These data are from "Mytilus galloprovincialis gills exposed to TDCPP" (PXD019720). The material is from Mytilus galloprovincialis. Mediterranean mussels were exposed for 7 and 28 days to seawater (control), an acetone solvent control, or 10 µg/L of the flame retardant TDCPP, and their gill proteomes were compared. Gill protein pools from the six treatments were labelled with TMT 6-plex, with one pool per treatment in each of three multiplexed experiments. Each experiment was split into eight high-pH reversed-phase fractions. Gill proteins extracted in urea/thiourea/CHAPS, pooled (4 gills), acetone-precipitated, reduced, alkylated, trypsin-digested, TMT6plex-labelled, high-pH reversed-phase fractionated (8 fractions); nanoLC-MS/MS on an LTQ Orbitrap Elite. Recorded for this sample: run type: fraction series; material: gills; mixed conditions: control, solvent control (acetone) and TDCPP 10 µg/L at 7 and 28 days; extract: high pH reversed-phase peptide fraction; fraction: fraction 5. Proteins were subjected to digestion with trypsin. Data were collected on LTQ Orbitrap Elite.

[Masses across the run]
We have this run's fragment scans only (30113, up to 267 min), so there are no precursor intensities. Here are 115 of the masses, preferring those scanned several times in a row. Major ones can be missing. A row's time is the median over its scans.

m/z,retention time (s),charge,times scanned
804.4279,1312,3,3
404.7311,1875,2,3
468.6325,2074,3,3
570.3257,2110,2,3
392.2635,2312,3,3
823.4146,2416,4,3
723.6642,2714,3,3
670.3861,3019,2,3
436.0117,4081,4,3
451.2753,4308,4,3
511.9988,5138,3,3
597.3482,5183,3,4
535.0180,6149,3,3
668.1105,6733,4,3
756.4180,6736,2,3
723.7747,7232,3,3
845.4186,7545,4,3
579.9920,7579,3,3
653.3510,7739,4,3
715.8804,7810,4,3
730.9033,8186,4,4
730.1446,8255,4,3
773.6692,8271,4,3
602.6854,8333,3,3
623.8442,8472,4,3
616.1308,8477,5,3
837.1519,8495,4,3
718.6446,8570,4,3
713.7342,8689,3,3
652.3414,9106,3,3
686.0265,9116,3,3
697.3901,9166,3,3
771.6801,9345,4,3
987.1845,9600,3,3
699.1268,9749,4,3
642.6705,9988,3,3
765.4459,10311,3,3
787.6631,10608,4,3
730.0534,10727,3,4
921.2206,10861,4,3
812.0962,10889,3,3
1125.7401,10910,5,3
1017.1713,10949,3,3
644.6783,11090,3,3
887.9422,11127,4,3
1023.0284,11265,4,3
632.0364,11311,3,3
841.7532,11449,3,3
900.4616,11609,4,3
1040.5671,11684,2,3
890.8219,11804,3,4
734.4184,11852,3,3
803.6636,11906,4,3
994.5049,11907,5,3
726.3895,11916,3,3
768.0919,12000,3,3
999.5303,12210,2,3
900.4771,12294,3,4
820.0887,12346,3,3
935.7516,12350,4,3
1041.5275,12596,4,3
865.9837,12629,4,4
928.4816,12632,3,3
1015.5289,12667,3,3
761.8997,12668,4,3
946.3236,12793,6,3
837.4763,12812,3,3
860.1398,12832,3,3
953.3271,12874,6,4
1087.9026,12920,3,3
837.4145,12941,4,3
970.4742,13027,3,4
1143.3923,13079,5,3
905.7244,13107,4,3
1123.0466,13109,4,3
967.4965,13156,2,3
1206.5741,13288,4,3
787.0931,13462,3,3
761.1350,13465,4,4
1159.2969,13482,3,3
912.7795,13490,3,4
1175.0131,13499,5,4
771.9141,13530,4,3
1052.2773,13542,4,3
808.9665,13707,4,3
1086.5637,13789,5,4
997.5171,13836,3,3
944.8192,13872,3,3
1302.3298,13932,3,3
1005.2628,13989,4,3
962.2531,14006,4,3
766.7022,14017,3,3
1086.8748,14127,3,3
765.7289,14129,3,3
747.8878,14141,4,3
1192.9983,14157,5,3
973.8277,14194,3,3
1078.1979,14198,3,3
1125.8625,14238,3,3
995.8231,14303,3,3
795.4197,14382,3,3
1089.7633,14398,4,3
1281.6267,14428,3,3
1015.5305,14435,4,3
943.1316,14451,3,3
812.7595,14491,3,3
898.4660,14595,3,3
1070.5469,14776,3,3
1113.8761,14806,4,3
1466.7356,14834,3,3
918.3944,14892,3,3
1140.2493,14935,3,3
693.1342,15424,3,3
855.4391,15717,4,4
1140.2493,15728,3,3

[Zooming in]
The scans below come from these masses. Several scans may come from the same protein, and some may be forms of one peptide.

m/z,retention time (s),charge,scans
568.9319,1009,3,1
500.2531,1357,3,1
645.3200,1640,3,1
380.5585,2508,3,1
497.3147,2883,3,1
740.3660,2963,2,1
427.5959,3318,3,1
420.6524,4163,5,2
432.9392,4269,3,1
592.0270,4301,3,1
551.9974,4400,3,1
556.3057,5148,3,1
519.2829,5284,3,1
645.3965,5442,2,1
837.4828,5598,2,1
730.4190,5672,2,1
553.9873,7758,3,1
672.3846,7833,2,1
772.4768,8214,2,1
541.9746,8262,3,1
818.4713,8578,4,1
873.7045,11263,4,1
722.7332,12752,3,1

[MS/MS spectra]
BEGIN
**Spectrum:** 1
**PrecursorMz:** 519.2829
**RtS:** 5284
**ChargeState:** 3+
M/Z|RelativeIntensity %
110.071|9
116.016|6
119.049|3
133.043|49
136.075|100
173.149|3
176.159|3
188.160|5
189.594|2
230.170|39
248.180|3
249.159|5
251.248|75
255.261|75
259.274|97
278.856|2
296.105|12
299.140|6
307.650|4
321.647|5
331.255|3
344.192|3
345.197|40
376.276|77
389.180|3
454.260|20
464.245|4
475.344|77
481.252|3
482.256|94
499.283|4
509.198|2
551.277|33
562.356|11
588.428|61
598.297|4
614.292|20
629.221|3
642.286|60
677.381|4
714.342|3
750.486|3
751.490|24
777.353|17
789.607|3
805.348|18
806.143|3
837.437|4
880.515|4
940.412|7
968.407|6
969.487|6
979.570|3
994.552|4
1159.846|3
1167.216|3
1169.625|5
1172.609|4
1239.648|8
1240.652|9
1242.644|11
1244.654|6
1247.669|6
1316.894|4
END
Best candidate: [TMT6plex]-DHC[Carbamidomethyl]YYLVK[TMT6plex]
How sure: 99%
Identified fragments: immonium Y at 136.075, b2 at 482.256, y2 at 475.344, y1 at 376.276, y3 at 588.428, b3 at 642.286, immonium C(cam) at 133.043, b1 at 345.197, cleaved tag at 230.170, y4 at 751.490, a3 at 614.292, a2 at 454.260, b4 at 805.348, a4 at 777.353, immonium H at 110.071, a5 at 940.412, b5 at 968.407, b3^2 at 321.647, b2-H2O at 464.245

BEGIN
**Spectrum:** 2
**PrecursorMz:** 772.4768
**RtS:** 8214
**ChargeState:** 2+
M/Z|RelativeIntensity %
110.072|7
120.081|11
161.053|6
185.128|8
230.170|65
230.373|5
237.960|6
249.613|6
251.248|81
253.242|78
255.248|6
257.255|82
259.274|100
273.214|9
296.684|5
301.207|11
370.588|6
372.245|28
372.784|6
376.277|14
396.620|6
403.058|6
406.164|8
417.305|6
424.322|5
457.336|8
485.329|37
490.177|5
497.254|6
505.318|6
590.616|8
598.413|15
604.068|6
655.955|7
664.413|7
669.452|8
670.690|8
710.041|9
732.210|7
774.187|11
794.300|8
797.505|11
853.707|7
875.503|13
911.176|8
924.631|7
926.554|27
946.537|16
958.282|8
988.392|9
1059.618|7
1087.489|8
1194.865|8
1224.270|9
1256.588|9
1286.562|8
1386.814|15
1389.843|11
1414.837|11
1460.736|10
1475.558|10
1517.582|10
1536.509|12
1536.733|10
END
Best candidate: [TMT6plex]-AALLAQEIEK[TMT6plex]
How sure: 99%
Identified fragments: cleaved tag at 230.170, b3 at 485.329, b2 at 372.245, b7 at 926.554, y6 at 946.537, b4 at 598.413, y1 at 376.277, y5 at 875.503, b1 at 301.207, b6 at 797.505, a1 at 273.214, b5 at 669.452, a3 at 457.336, y7 at 1059.618, y2 at 505.318

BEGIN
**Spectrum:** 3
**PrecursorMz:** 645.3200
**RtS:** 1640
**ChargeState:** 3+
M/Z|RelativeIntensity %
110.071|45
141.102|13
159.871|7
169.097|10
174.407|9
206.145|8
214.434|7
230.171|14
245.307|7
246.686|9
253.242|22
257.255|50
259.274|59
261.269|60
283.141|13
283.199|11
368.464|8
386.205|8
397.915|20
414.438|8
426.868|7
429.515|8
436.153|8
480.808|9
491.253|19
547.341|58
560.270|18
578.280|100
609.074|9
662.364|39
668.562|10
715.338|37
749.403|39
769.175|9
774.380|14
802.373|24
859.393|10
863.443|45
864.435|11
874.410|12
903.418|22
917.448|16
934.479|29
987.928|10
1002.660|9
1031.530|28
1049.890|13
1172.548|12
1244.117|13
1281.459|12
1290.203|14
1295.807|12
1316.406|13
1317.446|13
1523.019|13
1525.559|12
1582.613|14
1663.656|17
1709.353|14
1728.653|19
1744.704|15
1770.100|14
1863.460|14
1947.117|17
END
Best candidate: [TMT6plex]-C[Carbamidomethyl]TSHSTPANSDGGGK[TMT6plex]
How sure: 99%
Identified fragments: b3 at 578.280, y4 at 547.341, immonium H at 110.071, y7 at 863.443, y6 at 749.403, y5 at 662.364, b4 at 715.338, y8 at 934.479, y9 at 1031.530, b5 at 802.373, b6 at 903.418, b2 at 491.253, b3-H2O at 560.270, y8-NH3 at 917.448, cleaved tag at 230.171, a5 at 774.380, internal-PAN at 283.141, internal-PA-CO at 141.102, internal-PA at 169.097

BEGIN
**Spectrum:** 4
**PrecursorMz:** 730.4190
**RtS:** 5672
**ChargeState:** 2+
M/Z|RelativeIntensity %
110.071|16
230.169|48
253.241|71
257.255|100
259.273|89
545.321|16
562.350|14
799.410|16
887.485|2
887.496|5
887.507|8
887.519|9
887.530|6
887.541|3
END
Best candidate: [TMT6plex]-TNQPEVWK[TMT6plex]
How sure: 75%
Could also be: something else - 25%
Identified fragments: cleaved tag at 230.169, a3 at 545.321, b5 at 799.410, y2 at 562.350, y5 at 887.519

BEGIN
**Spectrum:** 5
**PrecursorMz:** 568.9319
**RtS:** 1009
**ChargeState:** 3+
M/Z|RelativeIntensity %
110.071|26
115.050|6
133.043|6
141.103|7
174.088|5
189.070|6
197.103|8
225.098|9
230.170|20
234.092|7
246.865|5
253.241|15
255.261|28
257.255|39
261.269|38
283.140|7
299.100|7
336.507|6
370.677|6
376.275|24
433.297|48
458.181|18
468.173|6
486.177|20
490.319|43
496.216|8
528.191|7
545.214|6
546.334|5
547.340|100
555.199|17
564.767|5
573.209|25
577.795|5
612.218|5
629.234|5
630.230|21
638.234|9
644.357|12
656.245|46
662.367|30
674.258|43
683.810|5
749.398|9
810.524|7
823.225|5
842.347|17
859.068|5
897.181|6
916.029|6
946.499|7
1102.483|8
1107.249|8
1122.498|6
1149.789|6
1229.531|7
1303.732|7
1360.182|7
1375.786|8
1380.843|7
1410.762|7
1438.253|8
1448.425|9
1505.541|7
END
Compared with scan 3, the neutral mass is about 229.16 Da lighter. Recurring here: that scan's y4, y5 and y6. Shifted by that mass: scan 3's b4 to 486.177, b5 to 573.209, b6 to 674.258.
Best candidate: C[Carbamidomethyl]TSHSTPANSDGGGK[TMT6plex]
How sure: 99%
Identified fragments: y4 at 547.340, y2 at 433.297, b6-H2O at 656.245, b6 at 674.258, y3 at 490.319, y5 at 662.367, immonium H at 110.071, b5 at 573.209, y1 at 376.275, cleaved tag at 230.170, b4 at 486.177, a4 at 458.181, b5-H2O at 555.199, b8 at 842.347, y5-H2O at 644.357, internal-SH at 225.098, y6 at 749.398, internal-SH-CO at 197.103, a2 at 234.092, internal-PAN at 283.140, internal-GG at 115.050, a5 at 545.214, a1 at 133.043

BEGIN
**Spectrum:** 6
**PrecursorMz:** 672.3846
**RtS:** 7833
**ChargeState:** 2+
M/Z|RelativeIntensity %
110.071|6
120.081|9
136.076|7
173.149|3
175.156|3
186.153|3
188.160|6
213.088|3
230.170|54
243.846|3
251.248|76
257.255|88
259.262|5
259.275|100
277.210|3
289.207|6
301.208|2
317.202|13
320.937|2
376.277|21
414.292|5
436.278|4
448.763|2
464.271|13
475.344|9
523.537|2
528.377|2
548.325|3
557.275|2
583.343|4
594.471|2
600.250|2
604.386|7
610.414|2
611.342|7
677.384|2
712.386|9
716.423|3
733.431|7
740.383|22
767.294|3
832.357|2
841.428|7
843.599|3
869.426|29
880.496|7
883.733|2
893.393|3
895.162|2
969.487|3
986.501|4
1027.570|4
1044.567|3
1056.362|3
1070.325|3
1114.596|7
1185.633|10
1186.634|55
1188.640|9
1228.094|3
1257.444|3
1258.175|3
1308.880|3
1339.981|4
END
Best candidate: [TMT6plex]-SFFEEVK[TMT6plex]
How sure: 99%
Identified fragments: cleaved tag at 230.170, b5 at 869.426, b4 at 740.383, y1 at 376.277, b1 at 317.202, b2 at 464.271, y2 at 475.344, immonium F at 120.081, a4 at 712.386, y4 at 733.431, y3 at 604.386, a5 at 841.428, y5 at 880.496, b3 at 611.342, a1 at 289.207, a2 at 436.278, y6 at 1027.570, a3 at 583.343

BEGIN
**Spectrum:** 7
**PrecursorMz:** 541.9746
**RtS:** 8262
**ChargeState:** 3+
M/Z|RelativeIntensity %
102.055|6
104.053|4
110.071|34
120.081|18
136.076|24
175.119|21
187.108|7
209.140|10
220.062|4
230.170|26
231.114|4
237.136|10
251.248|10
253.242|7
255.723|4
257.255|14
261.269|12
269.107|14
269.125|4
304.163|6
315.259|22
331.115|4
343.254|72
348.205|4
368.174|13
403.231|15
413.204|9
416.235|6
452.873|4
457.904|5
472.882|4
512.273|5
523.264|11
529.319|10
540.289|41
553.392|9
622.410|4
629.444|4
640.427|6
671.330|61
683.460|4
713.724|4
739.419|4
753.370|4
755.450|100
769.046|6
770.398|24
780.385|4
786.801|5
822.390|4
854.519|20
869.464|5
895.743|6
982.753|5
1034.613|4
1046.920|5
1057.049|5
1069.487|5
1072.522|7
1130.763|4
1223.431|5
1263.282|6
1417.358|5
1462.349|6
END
Best candidate: [TMT6plex]-IPLSDVVMHVER
How sure: 99%
Identified fragments: b5 at 755.450, b1 at 343.254, y5 at 671.330, y4 at 540.289, immonium H at 110.071, cleaved tag at 230.170, y6 at 770.398, a1 at 315.259, y1 at 175.119, b6 at 854.519, y3 at 403.231, internal-MH at 269.107, internal-VMH at 368.174, y4-NH3 at 523.264, internal-HV at 237.136, internal-HV-CO at 209.140, b3 at 553.392, internal-PLSD at 413.204, y2 at 304.163, b4 at 640.427, immonium E at 102.055, y7 at 869.464, internal-PLSDV at 512.273, y6-NH3 at 753.370, b4-H2O at 622.410, immonium M at 104.053

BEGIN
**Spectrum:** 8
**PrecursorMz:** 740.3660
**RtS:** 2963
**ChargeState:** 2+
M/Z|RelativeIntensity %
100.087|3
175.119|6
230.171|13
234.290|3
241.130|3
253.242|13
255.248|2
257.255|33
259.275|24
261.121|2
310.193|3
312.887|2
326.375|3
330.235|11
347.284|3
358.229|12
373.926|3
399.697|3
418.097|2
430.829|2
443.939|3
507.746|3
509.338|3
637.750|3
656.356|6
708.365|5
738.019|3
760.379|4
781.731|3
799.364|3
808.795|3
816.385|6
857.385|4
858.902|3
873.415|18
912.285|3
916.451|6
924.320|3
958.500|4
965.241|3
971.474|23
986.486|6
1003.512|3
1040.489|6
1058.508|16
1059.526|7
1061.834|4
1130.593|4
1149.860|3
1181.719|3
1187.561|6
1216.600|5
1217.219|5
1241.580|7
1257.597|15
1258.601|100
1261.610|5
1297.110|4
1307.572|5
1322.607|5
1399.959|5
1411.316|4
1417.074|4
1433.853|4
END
Best candidate: [TMT6plex]-QSPNC[Carbamidomethyl]GLTAM[Oxidation]R
How sure: 90%
Identified fragments: y9-CH4SO at 971.474, b6 at 873.415, y10-CH4SO at 1058.508, cleaved tag at 230.171, b1 at 358.229, a1 at 330.235, b4 at 656.356, b7 at 986.486, y1 at 175.119, b5 at 816.385, prec-CH4SO^2 at 708.365, a7 at 958.500, y7-CH4SO at 760.379, b5-NH3 at 799.364

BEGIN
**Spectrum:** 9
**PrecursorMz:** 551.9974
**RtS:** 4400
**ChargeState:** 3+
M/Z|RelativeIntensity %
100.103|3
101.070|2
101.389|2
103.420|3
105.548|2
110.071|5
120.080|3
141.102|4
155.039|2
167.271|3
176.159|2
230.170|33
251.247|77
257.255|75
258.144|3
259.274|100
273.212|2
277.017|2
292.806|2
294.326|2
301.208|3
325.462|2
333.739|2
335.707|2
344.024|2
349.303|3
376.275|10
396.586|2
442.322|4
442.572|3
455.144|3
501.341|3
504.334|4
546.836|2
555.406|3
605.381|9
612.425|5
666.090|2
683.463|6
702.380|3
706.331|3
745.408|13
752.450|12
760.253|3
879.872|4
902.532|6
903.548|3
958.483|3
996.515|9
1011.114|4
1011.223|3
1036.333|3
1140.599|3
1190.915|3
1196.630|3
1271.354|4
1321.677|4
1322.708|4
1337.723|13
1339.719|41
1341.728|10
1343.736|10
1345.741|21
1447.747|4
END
Best candidate: [TMT6plex]-AK[TMT6plex]EDFTQK[TMT6plex]
How sure: 90%
Identified fragments: cleaved tag at 230.170, y4 at 752.450, y1 at 376.275, y6 at 996.515, y3 at 605.381, b4 at 902.532, y2 at 504.334, immonium F at 120.080, b1 at 301.208, immonium Q at 101.070, a1 at 273.212

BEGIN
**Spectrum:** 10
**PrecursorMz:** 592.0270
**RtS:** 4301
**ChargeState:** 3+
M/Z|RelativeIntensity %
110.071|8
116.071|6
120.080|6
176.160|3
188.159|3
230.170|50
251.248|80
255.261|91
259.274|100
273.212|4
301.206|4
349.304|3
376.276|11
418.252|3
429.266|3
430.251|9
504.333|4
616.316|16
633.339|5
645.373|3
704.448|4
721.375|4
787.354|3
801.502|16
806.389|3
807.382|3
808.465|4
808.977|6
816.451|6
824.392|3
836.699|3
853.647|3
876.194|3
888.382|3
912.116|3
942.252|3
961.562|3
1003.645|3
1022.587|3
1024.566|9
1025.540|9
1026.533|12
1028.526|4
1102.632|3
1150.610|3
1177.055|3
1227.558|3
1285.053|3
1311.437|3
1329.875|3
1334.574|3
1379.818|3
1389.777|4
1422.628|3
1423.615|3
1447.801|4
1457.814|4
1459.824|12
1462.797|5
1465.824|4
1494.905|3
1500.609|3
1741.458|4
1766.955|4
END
Best candidate: [TMT6plex]-AEADK[TMT6plex]PLSGAK[TMT6plex]
How sure: 90%
Identified fragments: cleaved tag at 230.170, b4 at 616.316, y6 at 801.502, y1 at 376.276, b2 at 430.251, y5 at 704.448, a1 at 273.212, y3 at 504.333, b1 at 301.206

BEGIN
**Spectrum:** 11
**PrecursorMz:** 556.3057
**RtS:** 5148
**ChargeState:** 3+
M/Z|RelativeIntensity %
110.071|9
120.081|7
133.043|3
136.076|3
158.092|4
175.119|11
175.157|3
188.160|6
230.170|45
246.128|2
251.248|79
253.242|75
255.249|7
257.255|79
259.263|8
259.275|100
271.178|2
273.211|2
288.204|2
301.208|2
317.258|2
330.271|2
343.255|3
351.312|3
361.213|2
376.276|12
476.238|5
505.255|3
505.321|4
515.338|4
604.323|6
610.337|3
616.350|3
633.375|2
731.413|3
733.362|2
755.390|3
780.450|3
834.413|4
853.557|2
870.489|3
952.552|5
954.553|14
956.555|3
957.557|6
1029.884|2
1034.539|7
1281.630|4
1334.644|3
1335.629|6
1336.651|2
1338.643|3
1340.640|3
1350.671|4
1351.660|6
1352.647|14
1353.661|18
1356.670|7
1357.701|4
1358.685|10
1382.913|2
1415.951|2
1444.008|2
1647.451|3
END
Best candidate: [TMT6plex]-MDK[TMT6plex]TEVGC[Carbamidomethyl]LR
How sure: 90%
Identified fragments: cleaved tag at 230.170, y1 at 175.119, y5 at 604.323, b2 at 476.238, y7 at 834.413, y1-NH3 at 158.092, y4 at 505.255, b7^2 at 610.337, immonium C(cam) at 133.043, b1 at 361.213, y2-NH3 at 271.178, y2 at 288.204, y6 at 733.362

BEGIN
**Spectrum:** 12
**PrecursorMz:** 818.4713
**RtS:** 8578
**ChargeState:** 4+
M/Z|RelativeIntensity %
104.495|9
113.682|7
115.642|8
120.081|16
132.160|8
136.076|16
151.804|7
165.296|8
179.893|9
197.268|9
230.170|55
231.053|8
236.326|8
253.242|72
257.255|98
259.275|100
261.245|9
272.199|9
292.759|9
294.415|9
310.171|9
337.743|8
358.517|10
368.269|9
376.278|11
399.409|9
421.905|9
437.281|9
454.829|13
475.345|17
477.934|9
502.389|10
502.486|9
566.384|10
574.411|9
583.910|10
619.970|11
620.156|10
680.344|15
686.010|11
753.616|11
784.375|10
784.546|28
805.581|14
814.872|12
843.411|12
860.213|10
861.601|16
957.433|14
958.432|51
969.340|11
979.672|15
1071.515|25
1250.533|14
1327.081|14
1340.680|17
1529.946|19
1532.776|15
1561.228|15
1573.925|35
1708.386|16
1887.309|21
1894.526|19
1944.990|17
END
Best candidate: [TMT6plex]-ETGYYDLLGVK[TMT6plex]PTSTPDEIK[TMT6plex]K[TMT6plex]
How sure: 90%
Identified fragments: cleaved tag at 230.170, b6 at 958.432, y10 at 1573.925, b7 at 1071.515, b10 at 1340.680, immonium Y at 136.076, b4 at 680.344, b5 at 843.411, y1 at 376.278

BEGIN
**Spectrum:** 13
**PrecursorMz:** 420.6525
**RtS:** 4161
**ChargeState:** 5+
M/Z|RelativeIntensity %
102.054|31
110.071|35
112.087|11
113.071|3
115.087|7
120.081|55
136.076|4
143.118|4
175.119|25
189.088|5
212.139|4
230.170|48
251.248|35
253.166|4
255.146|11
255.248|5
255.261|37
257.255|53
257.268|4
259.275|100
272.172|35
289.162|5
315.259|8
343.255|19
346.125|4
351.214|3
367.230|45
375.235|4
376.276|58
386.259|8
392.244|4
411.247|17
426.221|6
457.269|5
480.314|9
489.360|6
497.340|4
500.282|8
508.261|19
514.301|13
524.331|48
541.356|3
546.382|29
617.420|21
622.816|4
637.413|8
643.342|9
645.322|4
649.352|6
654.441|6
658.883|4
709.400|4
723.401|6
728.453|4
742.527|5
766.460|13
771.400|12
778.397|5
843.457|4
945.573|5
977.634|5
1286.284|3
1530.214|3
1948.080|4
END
Best candidate: [TMT6plex]-IK[TMT6plex]REDSEELLRPR
How sure: 99%
Identified fragments: y4-NH3 at 524.331, cleaved tag at 230.170, y2 at 272.172, immonium E at 102.054, y1 at 175.119, b1 at 343.255, y3-NH3 at 411.247, y6-NH3 at 766.460, y2-NH3 at 255.146, immonium R-NH3 at 112.087, a1 at 315.259, y8^2 at 500.282, y5-NH3 at 637.413, y5 at 654.441, b8^2 at 723.401, b7^2 at 658.883, y6^2 at 392.244, internal-SEE at 346.125, y4 at 541.356

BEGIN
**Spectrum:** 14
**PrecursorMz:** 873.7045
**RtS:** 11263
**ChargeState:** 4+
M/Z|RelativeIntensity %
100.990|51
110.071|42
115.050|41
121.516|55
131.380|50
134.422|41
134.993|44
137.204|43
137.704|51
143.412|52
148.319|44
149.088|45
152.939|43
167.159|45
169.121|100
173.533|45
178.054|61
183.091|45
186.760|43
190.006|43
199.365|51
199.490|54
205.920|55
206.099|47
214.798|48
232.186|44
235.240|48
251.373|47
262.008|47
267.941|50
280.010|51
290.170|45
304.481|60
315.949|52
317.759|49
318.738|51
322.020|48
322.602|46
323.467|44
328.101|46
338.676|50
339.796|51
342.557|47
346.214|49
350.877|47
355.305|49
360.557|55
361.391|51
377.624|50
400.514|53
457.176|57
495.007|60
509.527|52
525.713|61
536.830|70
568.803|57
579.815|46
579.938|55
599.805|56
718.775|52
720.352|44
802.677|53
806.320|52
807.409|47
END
Best candidate: no reliable match

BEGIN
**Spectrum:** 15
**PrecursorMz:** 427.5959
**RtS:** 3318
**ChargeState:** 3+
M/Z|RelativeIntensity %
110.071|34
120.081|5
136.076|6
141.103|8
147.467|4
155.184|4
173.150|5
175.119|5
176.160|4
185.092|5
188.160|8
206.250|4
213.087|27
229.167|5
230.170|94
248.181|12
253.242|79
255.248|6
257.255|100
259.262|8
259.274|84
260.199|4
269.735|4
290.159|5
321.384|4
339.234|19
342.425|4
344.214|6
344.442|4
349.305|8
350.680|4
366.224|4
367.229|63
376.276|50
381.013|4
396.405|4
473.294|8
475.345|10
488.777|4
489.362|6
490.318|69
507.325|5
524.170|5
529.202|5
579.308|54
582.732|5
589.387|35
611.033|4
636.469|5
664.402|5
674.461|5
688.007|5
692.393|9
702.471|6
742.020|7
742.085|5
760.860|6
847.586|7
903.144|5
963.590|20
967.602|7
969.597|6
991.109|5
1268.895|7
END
Best candidate: [TMT6plex]-HPDIVNK[TMT6plex]
How sure: 95%
Identified fragments: cleaved tag at 230.170, y2 at 490.318, b1 at 367.229, b3 at 579.308, y1 at 376.276, y3 at 589.387, immonium H at 110.071, a1 at 339.234, b4 at 692.393, y2-NH3 at 473.294, y4 at 702.471, b3^2 at 290.159, a4 at 664.402

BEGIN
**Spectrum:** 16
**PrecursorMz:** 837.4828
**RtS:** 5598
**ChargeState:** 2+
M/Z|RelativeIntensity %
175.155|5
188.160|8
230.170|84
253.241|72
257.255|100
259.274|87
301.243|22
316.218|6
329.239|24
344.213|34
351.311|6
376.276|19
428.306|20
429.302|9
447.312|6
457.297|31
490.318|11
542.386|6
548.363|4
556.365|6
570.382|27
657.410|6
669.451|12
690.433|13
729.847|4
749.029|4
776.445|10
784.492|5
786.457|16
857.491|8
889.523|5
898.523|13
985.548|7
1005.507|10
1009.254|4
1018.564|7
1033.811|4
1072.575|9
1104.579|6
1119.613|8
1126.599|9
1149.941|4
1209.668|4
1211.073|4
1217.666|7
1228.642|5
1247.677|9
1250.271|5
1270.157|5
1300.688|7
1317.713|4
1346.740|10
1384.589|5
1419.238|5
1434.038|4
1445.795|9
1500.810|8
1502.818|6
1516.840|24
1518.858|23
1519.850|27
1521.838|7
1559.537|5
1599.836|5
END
Best candidate: [TMT6plex]-NILVNDNNTAK[TMT6plex]
How sure: 99%
Identified fragments: cleaved tag at 230.170, b1 at 344.213, b2 at 457.297, b3 at 570.382, y1 at 376.276, b6 at 898.523, b4 at 669.451, y5 at 776.445, y7 at 1005.507, a2 at 429.302, b8 at 1126.599, y9 at 1217.666, y8 at 1104.579, y2 at 447.312, a3 at 542.386, a1 at 316.218, y3 at 548.363

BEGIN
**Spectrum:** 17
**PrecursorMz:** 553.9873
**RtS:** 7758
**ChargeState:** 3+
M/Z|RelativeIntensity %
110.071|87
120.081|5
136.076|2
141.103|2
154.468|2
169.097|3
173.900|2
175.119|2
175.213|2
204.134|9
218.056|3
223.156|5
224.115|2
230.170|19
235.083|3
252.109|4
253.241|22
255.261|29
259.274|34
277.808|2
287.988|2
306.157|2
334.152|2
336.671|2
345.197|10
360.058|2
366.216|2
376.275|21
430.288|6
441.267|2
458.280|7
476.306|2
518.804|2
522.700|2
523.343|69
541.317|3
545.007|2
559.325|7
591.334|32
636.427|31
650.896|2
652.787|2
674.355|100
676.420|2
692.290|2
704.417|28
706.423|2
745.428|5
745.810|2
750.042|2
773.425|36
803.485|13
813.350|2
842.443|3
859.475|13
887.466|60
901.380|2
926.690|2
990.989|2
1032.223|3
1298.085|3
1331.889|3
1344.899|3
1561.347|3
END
Best candidate: [TMT6plex]-DITDVNHIFK[TMT6plex]
How sure: 99%
Identified fragments: b4 at 674.355, immonium H at 110.071, y2 at 523.343, b6 at 887.466, b5 at 773.425, y3 at 636.427, y1 at 376.275, cleaved tag at 230.170, a6 at 859.475, b1 at 345.197, b2 at 458.280, b3 at 559.325, a2 at 430.288, a5 at 745.428, immonium F at 120.081, internal-NH at 252.109, b3-H2O at 541.317, internal-NH-CO at 224.115

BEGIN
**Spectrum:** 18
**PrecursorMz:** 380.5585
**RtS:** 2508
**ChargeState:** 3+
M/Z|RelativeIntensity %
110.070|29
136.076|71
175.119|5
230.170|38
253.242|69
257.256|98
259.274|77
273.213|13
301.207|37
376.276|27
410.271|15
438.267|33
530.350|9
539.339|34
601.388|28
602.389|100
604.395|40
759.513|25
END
Best candidate: not identified

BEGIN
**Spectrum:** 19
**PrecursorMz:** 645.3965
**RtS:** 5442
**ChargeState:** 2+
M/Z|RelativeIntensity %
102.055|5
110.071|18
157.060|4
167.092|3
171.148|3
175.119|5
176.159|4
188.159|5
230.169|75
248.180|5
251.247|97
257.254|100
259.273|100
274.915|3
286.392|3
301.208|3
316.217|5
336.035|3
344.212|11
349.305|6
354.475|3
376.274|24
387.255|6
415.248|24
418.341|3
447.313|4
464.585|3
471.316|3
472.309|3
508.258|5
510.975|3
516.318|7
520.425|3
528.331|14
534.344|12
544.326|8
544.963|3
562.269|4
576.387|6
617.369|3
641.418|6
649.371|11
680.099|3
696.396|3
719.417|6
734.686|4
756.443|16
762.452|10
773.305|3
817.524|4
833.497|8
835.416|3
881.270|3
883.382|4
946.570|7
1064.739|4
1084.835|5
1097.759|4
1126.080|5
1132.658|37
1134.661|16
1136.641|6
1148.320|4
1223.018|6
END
Best candidate: [TMT6plex]-NALIDSAK[TMT6plex]
How sure: 99%
Identified fragments: cleaved tag at 230.169, y1 at 376.274, b2 at 415.248, b5 at 756.443, b3 at 528.331, y3 at 534.344, b1 at 344.212, y4 at 649.371, y5 at 762.452, y7 at 946.570, b4 at 641.418, a2 at 387.255, a1 at 316.217, y2 at 447.313

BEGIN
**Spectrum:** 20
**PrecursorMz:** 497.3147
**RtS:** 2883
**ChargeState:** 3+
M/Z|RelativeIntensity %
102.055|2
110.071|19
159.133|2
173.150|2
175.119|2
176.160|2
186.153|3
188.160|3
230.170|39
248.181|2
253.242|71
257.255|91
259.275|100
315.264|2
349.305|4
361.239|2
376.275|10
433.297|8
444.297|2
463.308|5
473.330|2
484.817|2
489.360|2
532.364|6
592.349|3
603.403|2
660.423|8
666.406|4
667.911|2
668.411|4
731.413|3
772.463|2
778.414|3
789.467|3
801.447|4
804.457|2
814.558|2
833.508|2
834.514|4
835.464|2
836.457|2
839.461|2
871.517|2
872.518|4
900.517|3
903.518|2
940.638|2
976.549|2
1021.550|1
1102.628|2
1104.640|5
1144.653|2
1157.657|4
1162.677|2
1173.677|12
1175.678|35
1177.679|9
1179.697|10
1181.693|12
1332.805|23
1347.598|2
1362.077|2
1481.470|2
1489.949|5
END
Best candidate: [TMT6plex]-GGK[TMT6plex]EGAVGK[TMT6plex]
How sure: 90%
Identified fragments: cleaved tag at 230.170, y1 at 376.275, y2 at 433.297, y5 at 660.423, y3 at 532.364, y6 at 789.467, y4 at 603.403, immonium E at 102.055

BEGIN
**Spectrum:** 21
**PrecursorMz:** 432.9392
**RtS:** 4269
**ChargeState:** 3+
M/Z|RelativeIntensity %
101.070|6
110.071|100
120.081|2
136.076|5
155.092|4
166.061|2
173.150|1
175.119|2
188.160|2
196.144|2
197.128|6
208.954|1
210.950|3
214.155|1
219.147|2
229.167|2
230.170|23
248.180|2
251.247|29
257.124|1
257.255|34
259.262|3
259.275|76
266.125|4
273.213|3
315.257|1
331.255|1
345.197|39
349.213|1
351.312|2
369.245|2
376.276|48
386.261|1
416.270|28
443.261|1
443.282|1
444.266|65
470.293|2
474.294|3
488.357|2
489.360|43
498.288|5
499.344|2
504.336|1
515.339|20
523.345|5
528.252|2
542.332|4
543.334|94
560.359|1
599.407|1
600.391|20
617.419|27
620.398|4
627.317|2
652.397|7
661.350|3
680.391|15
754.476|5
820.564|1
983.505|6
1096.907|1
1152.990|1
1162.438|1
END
Best candidate: [TMT6plex]-DVVHQLK[TMT6plex]
How sure: 99%
Identified fragments: immonium H at 110.071, b3 at 543.334, b2 at 444.266, y1 at 376.276, y2 at 489.360, b1 at 345.197, a2 at 416.270, y3 at 617.419, cleaved tag at 230.170, y3-NH3 at 600.391, a3 at 515.339, b4 at 680.391, a4 at 652.397, immonium Q at 101.070, y4 at 754.476, internal-HQ at 266.125, y3-H2O at 599.407

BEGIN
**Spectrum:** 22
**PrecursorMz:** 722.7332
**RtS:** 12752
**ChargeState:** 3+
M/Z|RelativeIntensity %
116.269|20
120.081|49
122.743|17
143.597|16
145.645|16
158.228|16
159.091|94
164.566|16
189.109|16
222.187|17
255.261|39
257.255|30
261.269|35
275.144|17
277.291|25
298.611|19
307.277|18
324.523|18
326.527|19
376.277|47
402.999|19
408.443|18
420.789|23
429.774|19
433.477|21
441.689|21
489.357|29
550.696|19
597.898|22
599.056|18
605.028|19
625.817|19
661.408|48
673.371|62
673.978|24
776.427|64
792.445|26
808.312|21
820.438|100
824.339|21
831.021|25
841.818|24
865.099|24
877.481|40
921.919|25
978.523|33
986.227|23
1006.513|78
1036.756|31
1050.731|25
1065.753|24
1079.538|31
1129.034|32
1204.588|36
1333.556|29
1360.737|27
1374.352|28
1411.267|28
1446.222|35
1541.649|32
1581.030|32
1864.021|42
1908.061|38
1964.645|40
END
Best candidate: [TMT6plex]-DVQTFWLGITDGDLK[TMT6plex]
How sure: 99%
Identified fragments: b5 at 820.438, immonium W at 159.091, b6 at 1006.513, y5 at 776.427, b4 at 673.371, immonium F at 120.081, y4 at 661.408, y1 at 376.277, y6 at 877.481, a6 at 978.523, y2 at 489.357, a5 at 792.445

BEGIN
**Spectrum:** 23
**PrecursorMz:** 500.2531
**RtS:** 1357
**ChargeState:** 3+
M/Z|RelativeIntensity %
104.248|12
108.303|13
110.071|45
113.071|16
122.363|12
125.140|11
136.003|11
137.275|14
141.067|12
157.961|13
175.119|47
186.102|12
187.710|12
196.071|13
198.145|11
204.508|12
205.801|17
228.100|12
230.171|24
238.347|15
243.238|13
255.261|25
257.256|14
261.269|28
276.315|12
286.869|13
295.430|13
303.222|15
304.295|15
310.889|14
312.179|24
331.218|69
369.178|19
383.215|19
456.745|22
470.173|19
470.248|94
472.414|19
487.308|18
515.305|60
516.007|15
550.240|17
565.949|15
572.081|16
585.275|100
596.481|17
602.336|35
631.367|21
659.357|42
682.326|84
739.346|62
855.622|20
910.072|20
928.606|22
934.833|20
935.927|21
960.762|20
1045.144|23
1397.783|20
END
Best candidate: [TMT6plex]-TPSSGTGPDSAHR
How sure: 99%
Identified fragments: y5 at 585.275, y4 at 470.248, y6 at 682.326, b1 at 331.218, y7 at 739.346, b3 at 515.305, y1 at 175.119, immonium H at 110.071, b5 at 659.357, b4 at 602.336, y2 at 312.179, cleaved tag at 230.171, y3 at 383.215, a3 at 487.308, a1 at 303.222

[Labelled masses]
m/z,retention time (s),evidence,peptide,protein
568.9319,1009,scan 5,C[Carbamidomethyl]TSHSTPANSDGGGK[TMT6plex],Uncharacterized protein (A0A8B6GHG6)
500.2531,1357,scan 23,[TMT6plex]-TPSSGTGPDSAHR,Metalloendopeptidase (A0A8B6BG18)
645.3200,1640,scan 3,[TMT6plex]-C[Carbamidomethyl]TSHSTPANSDGGGK[TMT6plex],Uncharacterized protein (A0A8B6GHG6)
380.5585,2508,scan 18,no label,-
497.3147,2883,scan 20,[TMT6plex]-GGK[TMT6plex]EGAVGK[TMT6plex],DnaJ homolog subfamily A member 1 (A0A8B6BTV6)
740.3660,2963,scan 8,[TMT6plex]-QSPNC[Carbamidomethyl]GLTAM[Oxidation]R,Uncharacterized protein (A0A8B6GHG6)
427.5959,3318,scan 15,[TMT6plex]-HPDIVNK[TMT6plex],Valacyclovir hydrolase (A0A8B6FH65)
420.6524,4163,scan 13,[TMT6plex]-IK[TMT6plex]REDSEELLRPR,Tyrosine-protein kinase (A0A8B6C3T8)
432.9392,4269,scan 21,[TMT6plex]-DVVHQLK[TMT6plex],DnaJ homolog subfamily A member 1 (A0A8B6BTV6)
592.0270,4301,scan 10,[TMT6plex]-AEADK[TMT6plex]PLSGAK[TMT6plex],Adenosylhomocysteinase (A0A8B6G4Q1)
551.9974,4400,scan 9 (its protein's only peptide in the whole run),[TMT6plex]-AK[TMT6plex]EDFTQK[TMT6plex],cAMP-dependent protein kinase (A0A8B6GI48) (rests on one peptide)
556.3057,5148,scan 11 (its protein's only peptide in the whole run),[TMT6plex]-MDK[TMT6plex]TEVGC[Carbamidomethyl]LR,Retinoid X receptor alpha (A0A8B6BRQ6) (rests on one peptide)
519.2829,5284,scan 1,[TMT6plex]-DHC[Carbamidomethyl]YYLVK[TMT6plex],C-type lectin domain-containing protein (A0A8B6HL76)
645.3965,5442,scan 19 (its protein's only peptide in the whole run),[TMT6plex]-NALIDSAK[TMT6plex],"Dynein heavy chain, axonemal (A0A8B6G7V9) (rests on one peptide)"
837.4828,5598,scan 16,[TMT6plex]-NILVNDNNTAK[TMT6plex],Tyrosine-protein kinase (A0A8B6C3T8)
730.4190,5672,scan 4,[TMT6plex]-TNQPEVWK[TMT6plex] (uncertain),"Tyrosine-protein kinase (A0A8B6C3T8), if the peptide is right"
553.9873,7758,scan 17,[TMT6plex]-DITDVNHIFK[TMT6plex],Syntaxin-7 (A0A8B6EA65)
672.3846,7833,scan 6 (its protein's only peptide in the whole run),[TMT6plex]-SFFEEVK[TMT6plex],Nicalin (A0A8B6BPE2) (rests on one peptide)
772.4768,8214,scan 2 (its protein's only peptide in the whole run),[TMT6plex]-AALLAQEIEK[TMT6plex],LsmAD domain-containing protein (A0A8B6FF92) (rests on one peptide)
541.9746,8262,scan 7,[TMT6plex]-IPLSDVVMHVER,Tyrosine-protein kinase (A0A8B6C3T8)
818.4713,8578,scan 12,[TMT6plex]-ETGYYDLLGVK[TMT6plex]PTSTPDEIK[TMT6plex]K[TMT6plex],DnaJ homolog subfamily A member 1 (A0A8B6BTV6)
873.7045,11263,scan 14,no label,-
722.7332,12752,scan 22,[TMT6plex]-DVQTFWLGITDGDLK[TMT6plex],C-type lectin domain-containing protein (A0A8B6HL76)

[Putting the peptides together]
- Scans 1 and 22: 2 peptides of C-type lectin domain-containing protein (MGAL_10B070121, A0A8B6HL76). These scans cover residues 59-66 and 103-117 of its 265 residues.
- Scans 3, 5 and 8: 2 peptides of Uncharacterized protein (MGAL_10B030133, A0A8B6GHG6). These scans cover residues 76-86 and 180-194 of its 237 residues.
- Scans 7, 13 and 16: 3 peptides of Tyrosine-protein kinase (MGAL_10B051733, A0A8B6C3T8). These scans cover residues 88-100, 322-332 and 393-404 of its 451 residues. Scan 4 may belong here too.
- Scans 12, 20 and 21: 3 peptides of DnaJ homolog subfamily A member 1 (MGAL_10B072769, A0A8B6BTV6). These scans cover residues 4-24, 106-112 and 141-149 of its 400 residues.